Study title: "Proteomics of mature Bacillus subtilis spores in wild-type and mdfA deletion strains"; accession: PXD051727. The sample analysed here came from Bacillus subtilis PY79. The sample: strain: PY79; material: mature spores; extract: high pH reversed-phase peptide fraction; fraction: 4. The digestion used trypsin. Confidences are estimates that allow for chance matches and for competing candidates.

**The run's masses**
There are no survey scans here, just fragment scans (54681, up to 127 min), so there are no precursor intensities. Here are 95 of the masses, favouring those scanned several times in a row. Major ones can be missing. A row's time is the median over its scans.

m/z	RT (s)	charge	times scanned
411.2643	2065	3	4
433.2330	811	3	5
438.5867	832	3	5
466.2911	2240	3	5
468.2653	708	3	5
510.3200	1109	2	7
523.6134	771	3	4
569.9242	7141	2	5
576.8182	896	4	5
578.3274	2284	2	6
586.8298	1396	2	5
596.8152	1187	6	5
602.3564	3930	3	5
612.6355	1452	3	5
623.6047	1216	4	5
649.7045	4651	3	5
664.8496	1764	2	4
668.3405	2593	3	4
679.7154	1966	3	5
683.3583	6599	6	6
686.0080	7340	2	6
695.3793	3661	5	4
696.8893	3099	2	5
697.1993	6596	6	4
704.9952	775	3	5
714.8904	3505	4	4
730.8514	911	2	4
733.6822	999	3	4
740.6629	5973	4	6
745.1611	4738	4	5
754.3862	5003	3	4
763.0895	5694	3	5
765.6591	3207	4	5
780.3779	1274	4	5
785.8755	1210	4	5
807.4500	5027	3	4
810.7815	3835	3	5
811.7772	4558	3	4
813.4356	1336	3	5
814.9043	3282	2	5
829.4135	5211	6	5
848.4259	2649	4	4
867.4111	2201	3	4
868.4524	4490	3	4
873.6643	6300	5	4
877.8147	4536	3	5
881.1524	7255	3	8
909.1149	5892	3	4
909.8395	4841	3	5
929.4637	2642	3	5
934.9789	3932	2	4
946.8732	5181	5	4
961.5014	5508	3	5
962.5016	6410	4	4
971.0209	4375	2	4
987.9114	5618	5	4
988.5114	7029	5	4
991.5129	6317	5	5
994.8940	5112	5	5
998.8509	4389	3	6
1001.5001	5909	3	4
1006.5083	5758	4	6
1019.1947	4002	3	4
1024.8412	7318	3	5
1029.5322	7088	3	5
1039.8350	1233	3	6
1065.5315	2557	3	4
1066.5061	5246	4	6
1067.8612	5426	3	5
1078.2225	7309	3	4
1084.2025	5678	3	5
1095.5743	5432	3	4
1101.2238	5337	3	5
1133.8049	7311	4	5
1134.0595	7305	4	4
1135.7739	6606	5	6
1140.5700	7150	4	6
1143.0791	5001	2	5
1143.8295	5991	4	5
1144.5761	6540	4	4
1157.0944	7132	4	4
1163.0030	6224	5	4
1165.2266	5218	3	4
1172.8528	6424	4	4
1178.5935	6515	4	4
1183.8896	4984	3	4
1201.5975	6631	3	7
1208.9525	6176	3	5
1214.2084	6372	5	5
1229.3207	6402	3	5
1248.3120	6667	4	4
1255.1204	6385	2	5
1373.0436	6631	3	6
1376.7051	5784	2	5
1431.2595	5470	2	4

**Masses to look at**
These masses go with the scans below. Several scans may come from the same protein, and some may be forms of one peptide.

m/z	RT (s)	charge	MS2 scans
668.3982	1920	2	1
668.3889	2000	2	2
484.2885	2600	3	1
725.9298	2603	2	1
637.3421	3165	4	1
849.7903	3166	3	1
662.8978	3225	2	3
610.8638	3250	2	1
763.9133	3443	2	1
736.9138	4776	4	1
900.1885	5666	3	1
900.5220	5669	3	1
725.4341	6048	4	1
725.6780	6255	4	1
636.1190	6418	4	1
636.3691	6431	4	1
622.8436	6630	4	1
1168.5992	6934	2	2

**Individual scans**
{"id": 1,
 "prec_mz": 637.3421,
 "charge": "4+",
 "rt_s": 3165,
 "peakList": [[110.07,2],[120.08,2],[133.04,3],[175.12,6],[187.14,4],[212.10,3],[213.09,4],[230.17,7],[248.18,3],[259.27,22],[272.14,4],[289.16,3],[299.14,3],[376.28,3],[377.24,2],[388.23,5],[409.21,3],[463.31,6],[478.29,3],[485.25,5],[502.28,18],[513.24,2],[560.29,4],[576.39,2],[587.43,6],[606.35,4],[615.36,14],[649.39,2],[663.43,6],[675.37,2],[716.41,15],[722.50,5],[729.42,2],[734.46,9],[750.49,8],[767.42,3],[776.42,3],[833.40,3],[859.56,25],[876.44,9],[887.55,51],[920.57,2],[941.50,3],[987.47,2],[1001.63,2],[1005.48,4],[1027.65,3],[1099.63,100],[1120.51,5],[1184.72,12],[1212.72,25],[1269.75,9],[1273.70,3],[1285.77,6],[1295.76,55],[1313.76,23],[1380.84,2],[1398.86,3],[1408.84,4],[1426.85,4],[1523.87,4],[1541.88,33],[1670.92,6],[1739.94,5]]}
Proposed peptide: (+229.16)-K(+229.16)YHPDLTIDEC(+57.02)TLNVNR
Confidence: 0.99
From: Uncharacterized protein YutG (yutG, O32124)
What each peak is: 175.12 [y1], 289.16 [y2], 388.23 [y3], 502.28 [y4], 615.36 [y5], 716.41 [y6], 876.44 [y7], 1005.48 [y8], 1120.51 [y9], 587.43 [b1], 750.49 [b2], 887.55 [b3], 1099.63 [b5], 1212.72 [b6], 1313.76 [b7], 1426.85 [b8], 1541.88 [b9], 1670.92 [b10], 272.14 [y2-NH3], 485.25 [y4-NH3], 987.47 [y8-H2O], 1295.76 [b7-H2O], 1408.84 [b8-H2O], 1523.87 [b9-H2O], 722.50 [a2], 859.56 [a3], 1184.72 [a6], 1285.77 [a7], 1398.86 [a8], 213.09 [internal PD], 110.07 [immonium H], 133.04 [immonium C(cam)], 230.17 [intact tag]

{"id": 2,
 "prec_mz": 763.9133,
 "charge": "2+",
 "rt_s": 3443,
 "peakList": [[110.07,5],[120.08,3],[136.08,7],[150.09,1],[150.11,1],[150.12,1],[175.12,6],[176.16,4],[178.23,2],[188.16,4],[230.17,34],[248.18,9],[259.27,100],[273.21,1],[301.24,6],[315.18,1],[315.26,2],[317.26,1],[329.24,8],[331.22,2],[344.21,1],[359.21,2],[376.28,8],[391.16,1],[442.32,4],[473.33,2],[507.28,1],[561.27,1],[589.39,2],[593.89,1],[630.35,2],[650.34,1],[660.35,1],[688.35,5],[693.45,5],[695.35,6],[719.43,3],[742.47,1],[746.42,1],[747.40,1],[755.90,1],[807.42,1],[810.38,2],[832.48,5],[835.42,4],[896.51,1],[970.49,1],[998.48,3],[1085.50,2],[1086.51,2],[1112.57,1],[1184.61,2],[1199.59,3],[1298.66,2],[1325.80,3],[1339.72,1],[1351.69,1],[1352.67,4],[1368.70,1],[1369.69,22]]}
Proposed peptide: (+229.16)-VIFQDVNSGYR
Confidence: 0.99
From: Large ribosomal subunit protein bL31B (rpmE2, O34967)
What each peak is: 175.12 [y1], 695.35 [y6], 810.38 [y7], 1085.50 [y9], 329.24 [b1], 442.32 [b2], 589.39 [b3], 832.48 [b5], 301.24 [a1], 120.08 [immonium F], 136.08 [immonium Y], 230.17 [intact tag], 1086.51 [y9 13C]

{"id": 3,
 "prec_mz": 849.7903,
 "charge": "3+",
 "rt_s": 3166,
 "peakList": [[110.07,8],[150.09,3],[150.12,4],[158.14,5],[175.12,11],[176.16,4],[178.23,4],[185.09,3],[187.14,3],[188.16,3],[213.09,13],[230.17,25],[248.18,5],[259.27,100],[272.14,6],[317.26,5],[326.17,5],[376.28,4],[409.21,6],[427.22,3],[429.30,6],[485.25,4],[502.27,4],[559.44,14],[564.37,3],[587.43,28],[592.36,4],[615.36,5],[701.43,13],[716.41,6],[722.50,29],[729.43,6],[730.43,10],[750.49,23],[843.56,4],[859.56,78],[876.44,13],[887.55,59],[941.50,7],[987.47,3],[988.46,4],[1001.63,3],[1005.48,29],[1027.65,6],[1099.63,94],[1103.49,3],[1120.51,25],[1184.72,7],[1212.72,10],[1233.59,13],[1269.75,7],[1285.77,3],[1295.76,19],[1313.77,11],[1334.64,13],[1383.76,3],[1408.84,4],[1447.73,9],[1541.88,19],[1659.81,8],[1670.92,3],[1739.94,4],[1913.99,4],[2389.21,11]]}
Proposed peptide: (+229.16)-K(+229.16)YHPDLTIDEC(+57.02)TLNVNR selected as M+1
Confidence: 0.99
From: Uncharacterized protein YutG (yutG, O32124)
What each peak is: 175.12 [y1], 502.27 [y4], 615.36 [y5], 716.41 [y6], 876.44 [y7], 1005.48 [y8], 1120.51 [y9], 1233.59 [y10], 1334.64 [y11], 1447.73 [y12], 1659.81 [y14], 587.43 [b1], 750.49 [b2], 887.55 [b3], 1099.63 [b5], 1212.72 [b6], 1313.77 [b7], 1541.88 [b9], 1670.92 [b10], 272.14 [y2-NH3], 485.25 [y4-NH3], 987.47 [y8-H2O], 988.46 [y8-NH3], 1103.49 [y9-NH3], 1295.76 [b7-H2O], 1408.84 [b8-H2O], 1913.99 [b12-H2O], 559.44 [a1], 722.50 [a2], 859.56 [a3], 1184.72 [a6], 1285.77 [a7], 185.09 [internal PD-CO], 213.09 [internal PD], 326.17 [internal PDL], 427.22 [internal PDLT], 110.07 [immonium H], 230.17 [intact tag]

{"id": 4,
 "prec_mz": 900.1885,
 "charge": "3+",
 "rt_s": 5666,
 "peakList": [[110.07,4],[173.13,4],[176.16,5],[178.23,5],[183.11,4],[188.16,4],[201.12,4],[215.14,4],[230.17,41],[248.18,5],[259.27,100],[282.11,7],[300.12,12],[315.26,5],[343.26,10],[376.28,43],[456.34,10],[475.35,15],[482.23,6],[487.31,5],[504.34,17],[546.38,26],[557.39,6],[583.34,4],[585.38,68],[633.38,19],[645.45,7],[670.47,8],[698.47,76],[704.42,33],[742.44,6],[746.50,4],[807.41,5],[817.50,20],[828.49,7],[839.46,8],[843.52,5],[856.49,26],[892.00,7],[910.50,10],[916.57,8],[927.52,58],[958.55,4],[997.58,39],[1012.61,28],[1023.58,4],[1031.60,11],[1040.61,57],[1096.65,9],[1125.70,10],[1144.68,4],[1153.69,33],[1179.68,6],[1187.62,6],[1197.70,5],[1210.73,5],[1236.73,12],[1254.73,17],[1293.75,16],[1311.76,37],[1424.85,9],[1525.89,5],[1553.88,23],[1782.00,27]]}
Proposed peptide: (+229.16)-REVQNAILTGIELDVLAEQK(+229.16) selected as M+1
Confidence: 0.99
From: Uncharacterized protein YutG (yutG, O32124)
What each peak is: 376.28 [y1], 504.34 [y2], 633.38 [y3], 704.42 [y4], 817.50 [y5], 916.57 [y6], 1031.60 [y7], 1144.68 [y8], 742.44 [b4], 856.49 [b5], 927.52 [b6], 1040.61 [b7], 1153.69 [b8], 1254.73 [b9], 1311.76 [b10], 1424.85 [b11], 1553.88 [b12], 1782.00 [b14], 997.58 [b16++], 839.46 [b5-NH3], 910.50 [b6-NH3], 1023.58 [b7-NH3], 1236.73 [b9-H2O], 1293.75 [b10-H2O], 828.49 [a5], 1012.61 [a7], 1125.70 [a8], 1525.89 [a12], 215.14 [internal LT], 230.17 [intact tag]

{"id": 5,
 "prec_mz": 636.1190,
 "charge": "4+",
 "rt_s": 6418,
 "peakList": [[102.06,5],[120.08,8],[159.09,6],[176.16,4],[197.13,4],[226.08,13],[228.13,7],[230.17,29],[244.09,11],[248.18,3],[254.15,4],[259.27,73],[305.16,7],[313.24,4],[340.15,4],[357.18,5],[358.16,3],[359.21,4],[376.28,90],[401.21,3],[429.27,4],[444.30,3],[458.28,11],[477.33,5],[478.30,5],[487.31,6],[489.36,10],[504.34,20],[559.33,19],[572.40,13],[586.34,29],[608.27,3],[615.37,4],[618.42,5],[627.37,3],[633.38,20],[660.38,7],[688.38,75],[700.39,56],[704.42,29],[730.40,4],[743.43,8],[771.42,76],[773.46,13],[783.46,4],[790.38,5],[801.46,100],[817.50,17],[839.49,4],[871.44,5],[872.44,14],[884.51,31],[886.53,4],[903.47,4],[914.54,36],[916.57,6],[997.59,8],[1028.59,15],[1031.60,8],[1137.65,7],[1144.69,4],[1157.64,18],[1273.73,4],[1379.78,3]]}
Proposed peptide: (+229.16)-EVQNAILTGIELDVLAEQK(+229.16)
Confidence: 0.99
From: Uncharacterized protein YutG (yutG, O32124)
What each peak is: 376.28 [y1], 504.34 [y2], 633.38 [y3], 704.42 [y4], 817.50 [y5], 916.57 [y6], 1031.60 [y7], 1144.69 [y8], 1273.73 [y9], 359.21 [b1], 458.28 [b2], 586.34 [b3], 700.39 [b4], 771.42 [b5], 884.51 [b6], 997.59 [b7], 487.31 [y2-NH3], 615.37 [y3-H2O], 1137.65 [b9-H2O], 1379.78 [b11-H2O], 743.43 [a5], 228.13 [internal VQ], 340.15 [internal ELD-H2O], 358.16 [internal ELD], 401.21 [internal TGIE], 102.06 [immonium E], 230.17 [intact tag]

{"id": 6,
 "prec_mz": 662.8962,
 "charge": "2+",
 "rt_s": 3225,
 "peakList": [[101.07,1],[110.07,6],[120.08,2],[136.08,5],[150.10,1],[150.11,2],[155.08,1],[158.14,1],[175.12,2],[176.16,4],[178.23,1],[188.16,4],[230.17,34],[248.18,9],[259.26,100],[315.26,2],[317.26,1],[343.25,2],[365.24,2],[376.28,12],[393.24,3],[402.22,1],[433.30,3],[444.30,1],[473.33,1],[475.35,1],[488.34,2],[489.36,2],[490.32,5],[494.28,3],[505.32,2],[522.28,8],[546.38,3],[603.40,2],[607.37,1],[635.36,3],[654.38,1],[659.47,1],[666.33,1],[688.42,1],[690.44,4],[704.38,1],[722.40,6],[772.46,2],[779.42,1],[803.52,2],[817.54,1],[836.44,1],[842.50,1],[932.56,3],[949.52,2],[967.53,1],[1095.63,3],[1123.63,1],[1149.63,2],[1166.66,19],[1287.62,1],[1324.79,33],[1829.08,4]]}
Proposed peptide: (+229.16)-YEISIGGK(+229.16)
Confidence: 0.99
From: Uncharacterized protein YxjI (yxjI, P94352)
What each peak is: 376.28 [y1], 433.30 [y2], 490.32 [y3], 603.40 [y4], 690.44 [y5], 803.52 [y6], 932.56 [y7], 393.24 [b1], 522.28 [b2], 635.36 [b3], 722.40 [b4], 949.52 [b7], 704.38 [b4-H2O], 365.24 [a1], 494.28 [a2], 607.37 [a3], 1324.79 [prec], 136.08 [immonium Y], 230.17 [intact tag]

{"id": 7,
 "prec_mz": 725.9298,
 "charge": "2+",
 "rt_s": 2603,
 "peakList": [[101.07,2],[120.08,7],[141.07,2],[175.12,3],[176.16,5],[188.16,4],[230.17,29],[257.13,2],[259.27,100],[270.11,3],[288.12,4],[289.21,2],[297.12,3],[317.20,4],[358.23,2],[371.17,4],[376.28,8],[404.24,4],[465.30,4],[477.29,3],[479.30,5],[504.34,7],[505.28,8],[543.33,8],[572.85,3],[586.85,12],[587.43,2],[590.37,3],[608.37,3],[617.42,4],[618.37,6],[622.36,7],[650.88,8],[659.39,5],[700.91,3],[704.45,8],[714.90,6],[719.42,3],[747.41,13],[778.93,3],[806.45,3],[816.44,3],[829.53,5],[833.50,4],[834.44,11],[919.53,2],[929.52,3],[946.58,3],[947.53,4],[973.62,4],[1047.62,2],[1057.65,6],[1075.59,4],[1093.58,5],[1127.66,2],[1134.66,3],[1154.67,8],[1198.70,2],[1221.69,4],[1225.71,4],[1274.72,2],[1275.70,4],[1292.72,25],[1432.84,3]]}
Proposed peptide: (+229.16)-SSTLESLQK(+229.16)
Confidence: 0.99
From: DNA polymerase/3'-5' exonuclease PolX (polX, P94544)
What each peak is: 376.28 [y1], 504.34 [y2], 617.42 [y3], 704.45 [y4], 833.50 [y5], 946.58 [y6], 1047.62 [y7], 1134.66 [y8], 317.20 [b1], 404.24 [b2], 505.28 [b3], 618.37 [b4], 747.41 [b5], 834.44 [b6], 947.53 [b7], 1075.59 [b8], 816.44 [b6-H2O], 929.52 [b7-H2O], 289.21 [a1], 477.29 [a3], 590.37 [a4], 719.42 [a5], 806.45 [a6], 919.53 [a7], 101.07 [immonium Q], 230.17 [intact tag]

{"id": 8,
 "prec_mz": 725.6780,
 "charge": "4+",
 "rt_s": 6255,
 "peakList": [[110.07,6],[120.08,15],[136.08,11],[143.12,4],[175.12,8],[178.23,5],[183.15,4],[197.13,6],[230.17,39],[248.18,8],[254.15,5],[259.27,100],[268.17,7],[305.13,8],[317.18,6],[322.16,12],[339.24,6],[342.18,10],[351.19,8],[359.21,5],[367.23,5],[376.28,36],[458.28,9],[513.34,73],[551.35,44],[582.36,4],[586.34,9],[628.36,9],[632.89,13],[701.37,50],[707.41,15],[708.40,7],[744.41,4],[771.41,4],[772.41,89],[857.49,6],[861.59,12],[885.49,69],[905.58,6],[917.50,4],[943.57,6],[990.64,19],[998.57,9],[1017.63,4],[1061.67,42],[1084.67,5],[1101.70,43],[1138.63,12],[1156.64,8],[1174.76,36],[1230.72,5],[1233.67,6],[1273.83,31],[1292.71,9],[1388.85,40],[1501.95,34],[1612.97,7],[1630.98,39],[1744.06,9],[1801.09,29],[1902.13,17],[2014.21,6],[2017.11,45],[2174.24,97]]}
Relative to scan 5, this peptide measures about 358.24 Da heavier. The peaks in common include that scan's b1, b2, b3 and y1.
Proposed peptide: (+229.16)-EVQN(+0.98)AILTGIELDVLAEQK(+229.16)K(+229.16)
Confidence: 0.98
From: Uncharacterized protein YutG (yutG, O32124)
What each peak is: 376.28 [y1], 861.59 [y3], 990.64 [y4], 1061.67 [y5], 1174.76 [y6], 1273.83 [y7], 1388.85 [y8], 1501.95 [y9], 1630.98 [y10], 1744.06 [y11], 1801.09 [y12], 1902.13 [y13], 359.21 [b1], 458.28 [b2], 586.34 [b3], 701.37 [b4], 772.41 [b5], 885.49 [b6], 998.57 [b7], 1156.64 [b9], 1612.97 [y10-H2O], 1138.63 [b9-H2O], 744.41 [a5], 857.49 [a6], 230.17 [intact tag]

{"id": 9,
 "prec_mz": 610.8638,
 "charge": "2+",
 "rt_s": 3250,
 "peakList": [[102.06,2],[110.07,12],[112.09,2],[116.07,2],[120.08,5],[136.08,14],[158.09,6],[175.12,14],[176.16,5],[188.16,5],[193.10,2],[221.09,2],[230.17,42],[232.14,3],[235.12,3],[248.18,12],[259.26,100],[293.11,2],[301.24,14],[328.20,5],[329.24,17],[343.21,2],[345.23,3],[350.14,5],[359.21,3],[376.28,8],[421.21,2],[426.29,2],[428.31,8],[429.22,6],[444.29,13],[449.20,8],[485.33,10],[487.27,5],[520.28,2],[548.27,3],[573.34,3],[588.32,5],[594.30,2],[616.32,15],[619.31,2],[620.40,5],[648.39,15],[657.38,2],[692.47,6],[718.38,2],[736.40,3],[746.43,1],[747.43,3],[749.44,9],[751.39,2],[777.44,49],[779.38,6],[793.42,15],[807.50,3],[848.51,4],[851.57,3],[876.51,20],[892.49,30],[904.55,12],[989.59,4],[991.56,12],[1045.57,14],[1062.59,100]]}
Proposed peptide: (+229.16)-VVGYEVLGR
Confidence: 0.99
From: Uncharacterized EAL-domain containing protein YkuI (ykuI, O35014)
What each peak is: 175.12 [y1], 232.14 [y2], 345.23 [y3], 444.29 [y4], 573.34 [y5], 736.40 [y6], 793.42 [y7], 892.49 [y8], 329.24 [b1], 428.31 [b2], 485.33 [b3], 648.39 [b4], 777.44 [b5], 876.51 [b6], 989.59 [b7], 158.09 [y1-NH3], 328.20 [y3-NH3], 301.24 [a1], 620.40 [a4], 749.44 [a5], 848.51 [a6], 350.14 [internal GYE], 449.20 [internal VGYE], 102.06 [immonium E], 112.09 [immonium R-NH3], 136.08 [immonium Y], 230.17 [intact tag]

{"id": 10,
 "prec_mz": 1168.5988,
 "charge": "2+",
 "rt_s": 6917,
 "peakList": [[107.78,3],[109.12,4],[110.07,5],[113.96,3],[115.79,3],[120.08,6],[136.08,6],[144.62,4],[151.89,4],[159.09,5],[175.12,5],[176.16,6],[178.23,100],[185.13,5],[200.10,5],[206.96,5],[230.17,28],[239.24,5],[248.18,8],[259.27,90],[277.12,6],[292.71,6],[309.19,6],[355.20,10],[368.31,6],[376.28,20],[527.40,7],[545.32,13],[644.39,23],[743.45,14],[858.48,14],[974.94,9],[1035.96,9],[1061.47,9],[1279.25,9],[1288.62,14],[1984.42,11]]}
Proposed peptide: unknown

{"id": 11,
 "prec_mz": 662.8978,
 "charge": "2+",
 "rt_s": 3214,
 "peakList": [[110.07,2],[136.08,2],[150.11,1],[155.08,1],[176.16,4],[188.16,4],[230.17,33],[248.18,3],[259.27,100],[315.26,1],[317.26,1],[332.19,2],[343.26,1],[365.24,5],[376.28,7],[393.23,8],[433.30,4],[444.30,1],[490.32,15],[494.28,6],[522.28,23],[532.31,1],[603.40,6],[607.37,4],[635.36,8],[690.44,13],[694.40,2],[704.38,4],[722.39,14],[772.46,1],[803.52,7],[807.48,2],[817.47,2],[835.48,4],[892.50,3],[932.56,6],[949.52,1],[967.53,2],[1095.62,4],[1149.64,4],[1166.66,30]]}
Same precursor as scan 6 and at about the same time. Shared peaks include that scan's b7, y1, y2, y3, y4, y5, y6 and y7.
Proposed peptide: (+229.16)-YEISIGGK(+229.16)
Confidence: 0.99
From: Uncharacterized protein YxjI (yxjI, P94352)
What each peak is: 376.28 [y1], 433.30 [y2], 490.32 [y3], 603.40 [y4], 690.44 [y5], 803.52 [y6], 932.56 [y7], 393.23 [b1], 522.28 [b2], 635.36 [b3], 722.39 [b4], 835.48 [b5], 892.50 [b6], 949.52 [b7], 704.38 [b4-H2O], 817.47 [b5-H2O], 365.24 [a1], 494.28 [a2], 607.37 [a3], 694.40 [a4], 807.48 [a5], 136.08 [immonium Y], 230.17 [intact tag]

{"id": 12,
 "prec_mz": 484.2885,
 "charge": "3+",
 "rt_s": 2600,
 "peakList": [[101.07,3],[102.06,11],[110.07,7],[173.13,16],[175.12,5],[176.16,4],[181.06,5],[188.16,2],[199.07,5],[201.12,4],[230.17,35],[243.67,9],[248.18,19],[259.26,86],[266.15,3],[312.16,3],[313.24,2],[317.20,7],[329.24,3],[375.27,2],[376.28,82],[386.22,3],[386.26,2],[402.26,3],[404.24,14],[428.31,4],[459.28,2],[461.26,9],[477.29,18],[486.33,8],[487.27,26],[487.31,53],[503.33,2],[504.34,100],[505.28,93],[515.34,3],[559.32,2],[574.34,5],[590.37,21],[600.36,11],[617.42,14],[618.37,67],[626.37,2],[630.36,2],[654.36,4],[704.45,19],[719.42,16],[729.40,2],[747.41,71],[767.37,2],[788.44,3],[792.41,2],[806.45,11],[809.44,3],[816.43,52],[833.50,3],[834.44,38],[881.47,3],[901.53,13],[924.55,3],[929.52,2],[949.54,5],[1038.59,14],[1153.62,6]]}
Same neutral mass as scan 7, at another charge and at about the same time. Recurring here: scan 7's b4, b5, b6, y1, y2, y3, y4 and y5.
Proposed peptide: (+229.16)-SSTLESLQK(+229.16)
Confidence: 0.99
From: DNA polymerase/3'-5' exonuclease PolX (polX, P94544)
What each peak is: 376.28 [y1], 504.34 [y2], 617.42 [y3], 704.45 [y4], 833.50 [y5], 317.20 [b1], 404.24 [b2], 505.28 [b3], 618.37 [b4], 747.41 [b5], 834.44 [b6], 486.33 [y2-H2O], 487.31 [y2-NH3], 559.32 [y8-NH3++], 386.22 [b2-H2O], 487.27 [b3-H2O], 600.36 [b4-H2O], 729.40 [b5-H2O], 816.43 [b6-H2O], 929.52 [b7-H2O], 477.29 [a3], 590.37 [a4], 719.42 [a5], 806.45 [a6], 173.13 [internal SL-CO], 201.12 [internal SL], 101.07 [immonium Q], 102.06 [immonium E], 230.17 [intact tag]

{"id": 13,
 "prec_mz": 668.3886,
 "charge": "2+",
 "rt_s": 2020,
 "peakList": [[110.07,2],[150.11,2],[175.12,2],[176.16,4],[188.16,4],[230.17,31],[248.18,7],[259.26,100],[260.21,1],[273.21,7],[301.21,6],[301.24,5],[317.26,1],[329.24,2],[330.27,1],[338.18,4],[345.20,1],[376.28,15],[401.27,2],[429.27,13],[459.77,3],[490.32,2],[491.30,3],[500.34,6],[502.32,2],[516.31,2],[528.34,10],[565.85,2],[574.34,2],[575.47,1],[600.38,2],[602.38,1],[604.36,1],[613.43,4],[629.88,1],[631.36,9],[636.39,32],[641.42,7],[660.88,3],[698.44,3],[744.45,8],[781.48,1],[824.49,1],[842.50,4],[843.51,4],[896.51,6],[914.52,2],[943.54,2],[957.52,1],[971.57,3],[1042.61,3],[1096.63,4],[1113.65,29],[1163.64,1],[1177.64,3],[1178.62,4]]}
Proposed peptide: (+229.16)-AQVIGM(+15.99)DK(+229.16)
Confidence: 0.99
From: Probable oxidoreductase YjgC (yjgC, O34720)
What each peak is: 376.28 [y1], 491.30 [y2], 301.21 [b1], 429.27 [b2], 528.34 [b3], 641.42 [b4], 698.44 [b5], 574.34 [y3-CH4SO], 631.36 [y4-CH4SO], 744.45 [y5-CH4SO], 843.51 [y6-CH4SO], 971.57 [y7-CH4SO], 781.48 [b6-CH4SO], 896.51 [b7-CH4SO], 273.21 [a1], 401.27 [a2], 500.34 [a3], 613.43 [a4], 636.39 [prec-CH4SO++], 230.17 [intact tag]

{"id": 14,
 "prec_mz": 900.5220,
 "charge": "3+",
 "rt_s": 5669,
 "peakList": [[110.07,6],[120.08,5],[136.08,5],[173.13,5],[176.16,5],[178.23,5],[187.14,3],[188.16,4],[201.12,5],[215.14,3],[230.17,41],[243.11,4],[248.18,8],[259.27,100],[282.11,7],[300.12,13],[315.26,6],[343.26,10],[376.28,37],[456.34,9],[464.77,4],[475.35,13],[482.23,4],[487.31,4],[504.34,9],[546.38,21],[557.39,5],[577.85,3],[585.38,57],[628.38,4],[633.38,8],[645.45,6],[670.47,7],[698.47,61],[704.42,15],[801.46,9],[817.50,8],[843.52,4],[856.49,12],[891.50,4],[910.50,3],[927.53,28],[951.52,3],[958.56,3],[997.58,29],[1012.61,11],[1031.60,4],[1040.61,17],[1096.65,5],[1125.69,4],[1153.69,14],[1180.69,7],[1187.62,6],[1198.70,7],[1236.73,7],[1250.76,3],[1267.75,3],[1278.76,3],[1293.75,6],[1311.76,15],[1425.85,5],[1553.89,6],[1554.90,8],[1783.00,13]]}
Proposed peptide: (+229.16)-REVQNAILTGIELDVLAEQK(+229.16) selected as M+2
Confidence: 0.99
From: Uncharacterized protein YutG (yutG, O32124)
What each peak is: 376.28 [y1], 504.34 [y2], 633.38 [y3], 704.42 [y4], 817.50 [y5], 1031.60 [y7], 856.49 [b5], 927.53 [b6], 1040.61 [b7], 1153.69 [b8], 1311.76 [b10], 1553.89 [b12], 891.50 [b14++], 997.58 [b16++], 910.50 [b6-NH3], 1236.73 [b9-H2O], 1293.75 [b10-H2O], 1012.61 [a7], 1125.69 [a8], 230.17 [intact tag], 1554.90 [b12 13C]

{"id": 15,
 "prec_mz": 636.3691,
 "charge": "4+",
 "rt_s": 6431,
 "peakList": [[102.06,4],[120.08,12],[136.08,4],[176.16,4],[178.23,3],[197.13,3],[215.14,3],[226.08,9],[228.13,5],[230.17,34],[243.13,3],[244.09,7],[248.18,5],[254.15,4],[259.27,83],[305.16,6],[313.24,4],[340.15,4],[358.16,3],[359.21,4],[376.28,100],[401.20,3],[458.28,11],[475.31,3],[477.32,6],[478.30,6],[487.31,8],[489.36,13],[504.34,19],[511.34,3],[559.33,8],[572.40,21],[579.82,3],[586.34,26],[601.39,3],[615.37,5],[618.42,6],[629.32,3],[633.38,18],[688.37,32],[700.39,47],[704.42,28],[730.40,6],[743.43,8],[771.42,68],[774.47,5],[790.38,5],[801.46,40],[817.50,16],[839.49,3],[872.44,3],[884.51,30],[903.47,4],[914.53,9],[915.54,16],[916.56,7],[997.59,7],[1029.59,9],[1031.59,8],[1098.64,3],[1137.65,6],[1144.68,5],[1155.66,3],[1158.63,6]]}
Proposed peptide: (+229.16)-EVQNAILTGIELDVLAEQK(+229.16) selected as M+1
Confidence: 0.99
From: Uncharacterized protein YutG (yutG, O32124)
What each peak is: 376.28 [y1], 504.34 [y2], 633.38 [y3], 704.42 [y4], 817.50 [y5], 916.56 [y6], 1031.59 [y7], 1144.68 [y8], 359.21 [b1], 458.28 [b2], 586.34 [b3], 700.39 [b4], 771.42 [b5], 884.51 [b6], 997.59 [b7], 1098.64 [b8], 1155.66 [b9], 487.31 [y2-NH3], 615.37 [y3-H2O], 1137.65 [b9-H2O], 743.43 [a5], 197.13 [internal LT-H2O], 215.14 [internal LT], 228.13 [internal VQ], 243.13 [internal IE], 340.15 [internal ELD-H2O], 358.16 [internal ELD], 401.20 [internal TGIE], 102.06 [immonium E], 230.17 [intact tag]

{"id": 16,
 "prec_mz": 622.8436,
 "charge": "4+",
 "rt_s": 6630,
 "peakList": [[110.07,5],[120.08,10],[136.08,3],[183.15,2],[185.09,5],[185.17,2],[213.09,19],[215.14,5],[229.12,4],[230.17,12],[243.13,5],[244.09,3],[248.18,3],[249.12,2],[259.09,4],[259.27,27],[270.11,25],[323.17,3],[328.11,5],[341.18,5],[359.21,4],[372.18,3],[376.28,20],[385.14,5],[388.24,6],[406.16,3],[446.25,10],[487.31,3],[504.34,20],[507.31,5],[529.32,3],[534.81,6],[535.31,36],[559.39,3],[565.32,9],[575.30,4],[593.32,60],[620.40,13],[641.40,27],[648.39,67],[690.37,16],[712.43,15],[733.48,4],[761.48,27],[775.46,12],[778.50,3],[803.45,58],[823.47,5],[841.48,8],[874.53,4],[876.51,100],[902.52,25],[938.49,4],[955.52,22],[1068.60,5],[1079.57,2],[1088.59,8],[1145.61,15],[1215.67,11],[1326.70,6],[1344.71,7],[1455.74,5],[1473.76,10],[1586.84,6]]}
Proposed peptide: (+229.16)-ESFPLVLEEFLNEAHQK(+229.16)
Confidence: 0.99
From: Phosphatidylglycerol lysyltransferase (mprF, C0H3X7)
What each peak is: 376.28 [y1], 504.34 [y2], 641.40 [y3], 712.43 [y4], 841.48 [y5], 955.52 [y6], 1068.60 [y7], 534.81 [y7++], 1215.67 [y8], 1344.71 [y9], 1473.76 [y10], 1586.84 [y11], 359.21 [b1], 446.25 [b2], 593.32 [b3], 690.37 [b4], 803.45 [b5], 902.52 [b6], 487.31 [y2-NH3], 823.47 [y5-H2O], 938.49 [y6-NH3], 1326.70 [y9-H2O], 1455.74 [y10-H2O], 575.30 [b3-H2O], 565.32 [a3], 775.46 [a5], 874.53 [a6], 215.14 [internal LE-CO], 243.13 [internal LE], 244.09 [internal NE], 259.09 [internal EE], 372.18 [internal LEE], 406.16 [internal EEF], 110.07 [immonium H], 120.08 [immonium F], 230.17 [intact tag]

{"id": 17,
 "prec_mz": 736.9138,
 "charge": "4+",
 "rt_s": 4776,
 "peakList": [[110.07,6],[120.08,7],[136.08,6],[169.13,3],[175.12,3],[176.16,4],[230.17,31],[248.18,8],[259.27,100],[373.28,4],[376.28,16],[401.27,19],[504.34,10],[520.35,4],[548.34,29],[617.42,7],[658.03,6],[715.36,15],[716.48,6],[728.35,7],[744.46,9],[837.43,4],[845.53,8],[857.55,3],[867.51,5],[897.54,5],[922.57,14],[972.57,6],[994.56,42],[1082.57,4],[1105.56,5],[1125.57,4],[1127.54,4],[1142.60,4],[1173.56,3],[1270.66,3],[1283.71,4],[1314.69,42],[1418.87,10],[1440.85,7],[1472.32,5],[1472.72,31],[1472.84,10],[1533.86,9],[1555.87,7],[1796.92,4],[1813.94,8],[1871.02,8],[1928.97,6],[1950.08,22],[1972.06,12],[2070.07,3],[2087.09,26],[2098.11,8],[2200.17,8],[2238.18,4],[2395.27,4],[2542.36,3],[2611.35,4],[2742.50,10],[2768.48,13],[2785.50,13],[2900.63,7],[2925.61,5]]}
Proposed peptide: unassigned

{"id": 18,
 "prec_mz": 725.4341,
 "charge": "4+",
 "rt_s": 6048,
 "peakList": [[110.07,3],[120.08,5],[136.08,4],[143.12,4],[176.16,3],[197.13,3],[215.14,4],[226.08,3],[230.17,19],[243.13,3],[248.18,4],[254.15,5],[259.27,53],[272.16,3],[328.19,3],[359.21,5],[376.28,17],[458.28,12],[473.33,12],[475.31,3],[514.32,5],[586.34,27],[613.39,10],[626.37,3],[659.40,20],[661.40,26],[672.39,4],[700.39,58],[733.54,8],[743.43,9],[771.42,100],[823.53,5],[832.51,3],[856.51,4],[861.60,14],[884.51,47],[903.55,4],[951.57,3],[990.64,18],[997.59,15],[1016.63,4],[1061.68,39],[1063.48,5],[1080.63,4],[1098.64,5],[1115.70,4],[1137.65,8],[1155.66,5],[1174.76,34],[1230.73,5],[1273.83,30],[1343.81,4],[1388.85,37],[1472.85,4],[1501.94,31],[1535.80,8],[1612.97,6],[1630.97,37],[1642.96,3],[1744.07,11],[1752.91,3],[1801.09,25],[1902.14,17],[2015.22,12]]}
Compared with scan 8, the neutral mass is about 0.98 Da lighter. The peaks in common include that scan's y6, y7, y8, y9, y10, y11, y12 and y13. Moved by the same mass: scan 8's b4 to 700.39, b5 to 771.42, b6 to 884.51, b7 to 997.59, b9 to 1155.66.
Proposed peptide: (+229.16)-EVQNAILTGIELDVLAEQK(+229.16)K(+229.16)
Confidence: 0.99
From: Uncharacterized protein YutG (yutG, O32124)
What each peak is: 376.28 [y1], 733.54 [y2], 861.60 [y3], 990.64 [y4], 1061.68 [y5], 1174.76 [y6], 1273.83 [y7], 1388.85 [y8], 1501.94 [y9], 1630.97 [y10], 1744.07 [y11], 1801.09 [y12], 1902.14 [y13], 951.57 [y13++], 2015.22 [y14], 359.21 [b1], 458.28 [b2], 586.34 [b3], 700.39 [b4], 771.42 [b5], 884.51 [b6], 997.59 [b7], 1098.64 [b8], 1155.66 [b9], 1612.97 [y10-H2O], 1080.63 [b8-H2O], 1137.65 [b9-H2O], 672.39 [a4], 743.43 [a5], 856.51 [a6], 197.13 [internal LT-H2O], 215.14 [internal LT], 243.13 [internal IE], 254.15 [internal LTG-H2O], 272.16 [internal LTG], 328.19 [internal LDV], 230.17 [intact tag]

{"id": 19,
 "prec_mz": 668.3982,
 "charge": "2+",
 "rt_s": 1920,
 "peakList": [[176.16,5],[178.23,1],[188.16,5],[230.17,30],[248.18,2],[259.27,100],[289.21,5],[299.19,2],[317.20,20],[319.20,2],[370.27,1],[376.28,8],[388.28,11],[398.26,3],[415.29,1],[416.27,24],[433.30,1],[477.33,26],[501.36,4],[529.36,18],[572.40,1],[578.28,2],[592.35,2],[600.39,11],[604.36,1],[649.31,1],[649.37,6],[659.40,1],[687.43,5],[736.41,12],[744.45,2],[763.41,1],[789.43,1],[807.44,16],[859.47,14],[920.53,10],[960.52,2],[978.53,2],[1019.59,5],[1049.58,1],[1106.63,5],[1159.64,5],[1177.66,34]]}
Proposed peptide: (+229.16)-SVIASGDTK(+229.16)
Confidence: 0.99
From: DNA polymerase/3'-5' exonuclease PolX (polX, P94544)
What each peak is: 376.28 [y1], 477.33 [y2], 592.35 [y3], 649.37 [y4], 736.41 [y5], 807.44 [y6], 920.53 [y7], 1019.59 [y8], 317.20 [b1], 416.27 [b2], 529.36 [b3], 600.39 [b4], 687.43 [b5], 744.45 [b6], 859.47 [b7], 960.52 [b8], 789.43 [y6-H2O], 398.26 [b2-H2O], 289.21 [a1], 388.28 [a2], 501.36 [a3], 572.40 [a4], 659.40 [prec-H2O++], 230.17 [intact tag]

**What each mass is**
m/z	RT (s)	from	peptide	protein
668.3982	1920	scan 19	(+229.16)-SVIASGDTK(+229.16)	polX
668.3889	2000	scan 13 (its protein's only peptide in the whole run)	(+229.16)-AQVIGM(+15.99)DK(+229.16)	yjgC (rests on one peptide)
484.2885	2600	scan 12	(+229.16)-SSTLESLQK(+229.16)	polX
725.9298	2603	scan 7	(+229.16)-SSTLESLQK(+229.16)	polX
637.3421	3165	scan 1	(+229.16)-K(+229.16)YHPDLTIDEC(+57.02)TLNVNR	yutG
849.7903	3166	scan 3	(+229.16)-K(+229.16)YHPDLTIDEC(+57.02)TLNVNR selected as M+1	yutG
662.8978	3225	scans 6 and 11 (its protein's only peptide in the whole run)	(+229.16)-YEISIGGK(+229.16)	yxjI (rests on one peptide)
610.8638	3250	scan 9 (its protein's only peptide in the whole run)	(+229.16)-VVGYEVLGR	ykuI (rests on one peptide)
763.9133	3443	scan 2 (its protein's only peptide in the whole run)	(+229.16)-VIFQDVNSGYR	rpmE2 (rests on one peptide)
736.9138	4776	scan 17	unassigned	-
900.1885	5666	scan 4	(+229.16)-REVQNAILTGIELDVLAEQK(+229.16) selected as M+1	yutG
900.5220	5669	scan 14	(+229.16)-REVQNAILTGIELDVLAEQK(+229.16) selected as M+2	yutG
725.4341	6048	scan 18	(+229.16)-EVQNAILTGIELDVLAEQK(+229.16)K(+229.16)	yutG
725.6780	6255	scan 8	(+229.16)-EVQN(+0.98)AILTGIELDVLAEQK(+229.16)K(+229.16)	yutG
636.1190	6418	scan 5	(+229.16)-EVQNAILTGIELDVLAEQK(+229.16)	yutG
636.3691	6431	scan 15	(+229.16)-EVQNAILTGIELDVLAEQK(+229.16) selected as M+1	yutG
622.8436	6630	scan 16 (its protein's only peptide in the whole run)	(+229.16)-ESFPLVLEEFLNEAHQK(+229.16)	mprF (rests on one peptide)
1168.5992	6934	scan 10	unassigned	-

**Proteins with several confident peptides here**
- Scans 1, 3, 4, 5, 8, 14, 15 and 18: 4 peptides of Uncharacterized protein YutG (yutG, O32124). These scans cover residues 38-54 and 59-79 of its 166 residues.
- Scans 7, 12 and 19: 2 peptides of DNA polymerase/3'-5' exonuclease PolX (polX, P94544). These scans cover residues 73-81 and 218-226 of its 570 residues.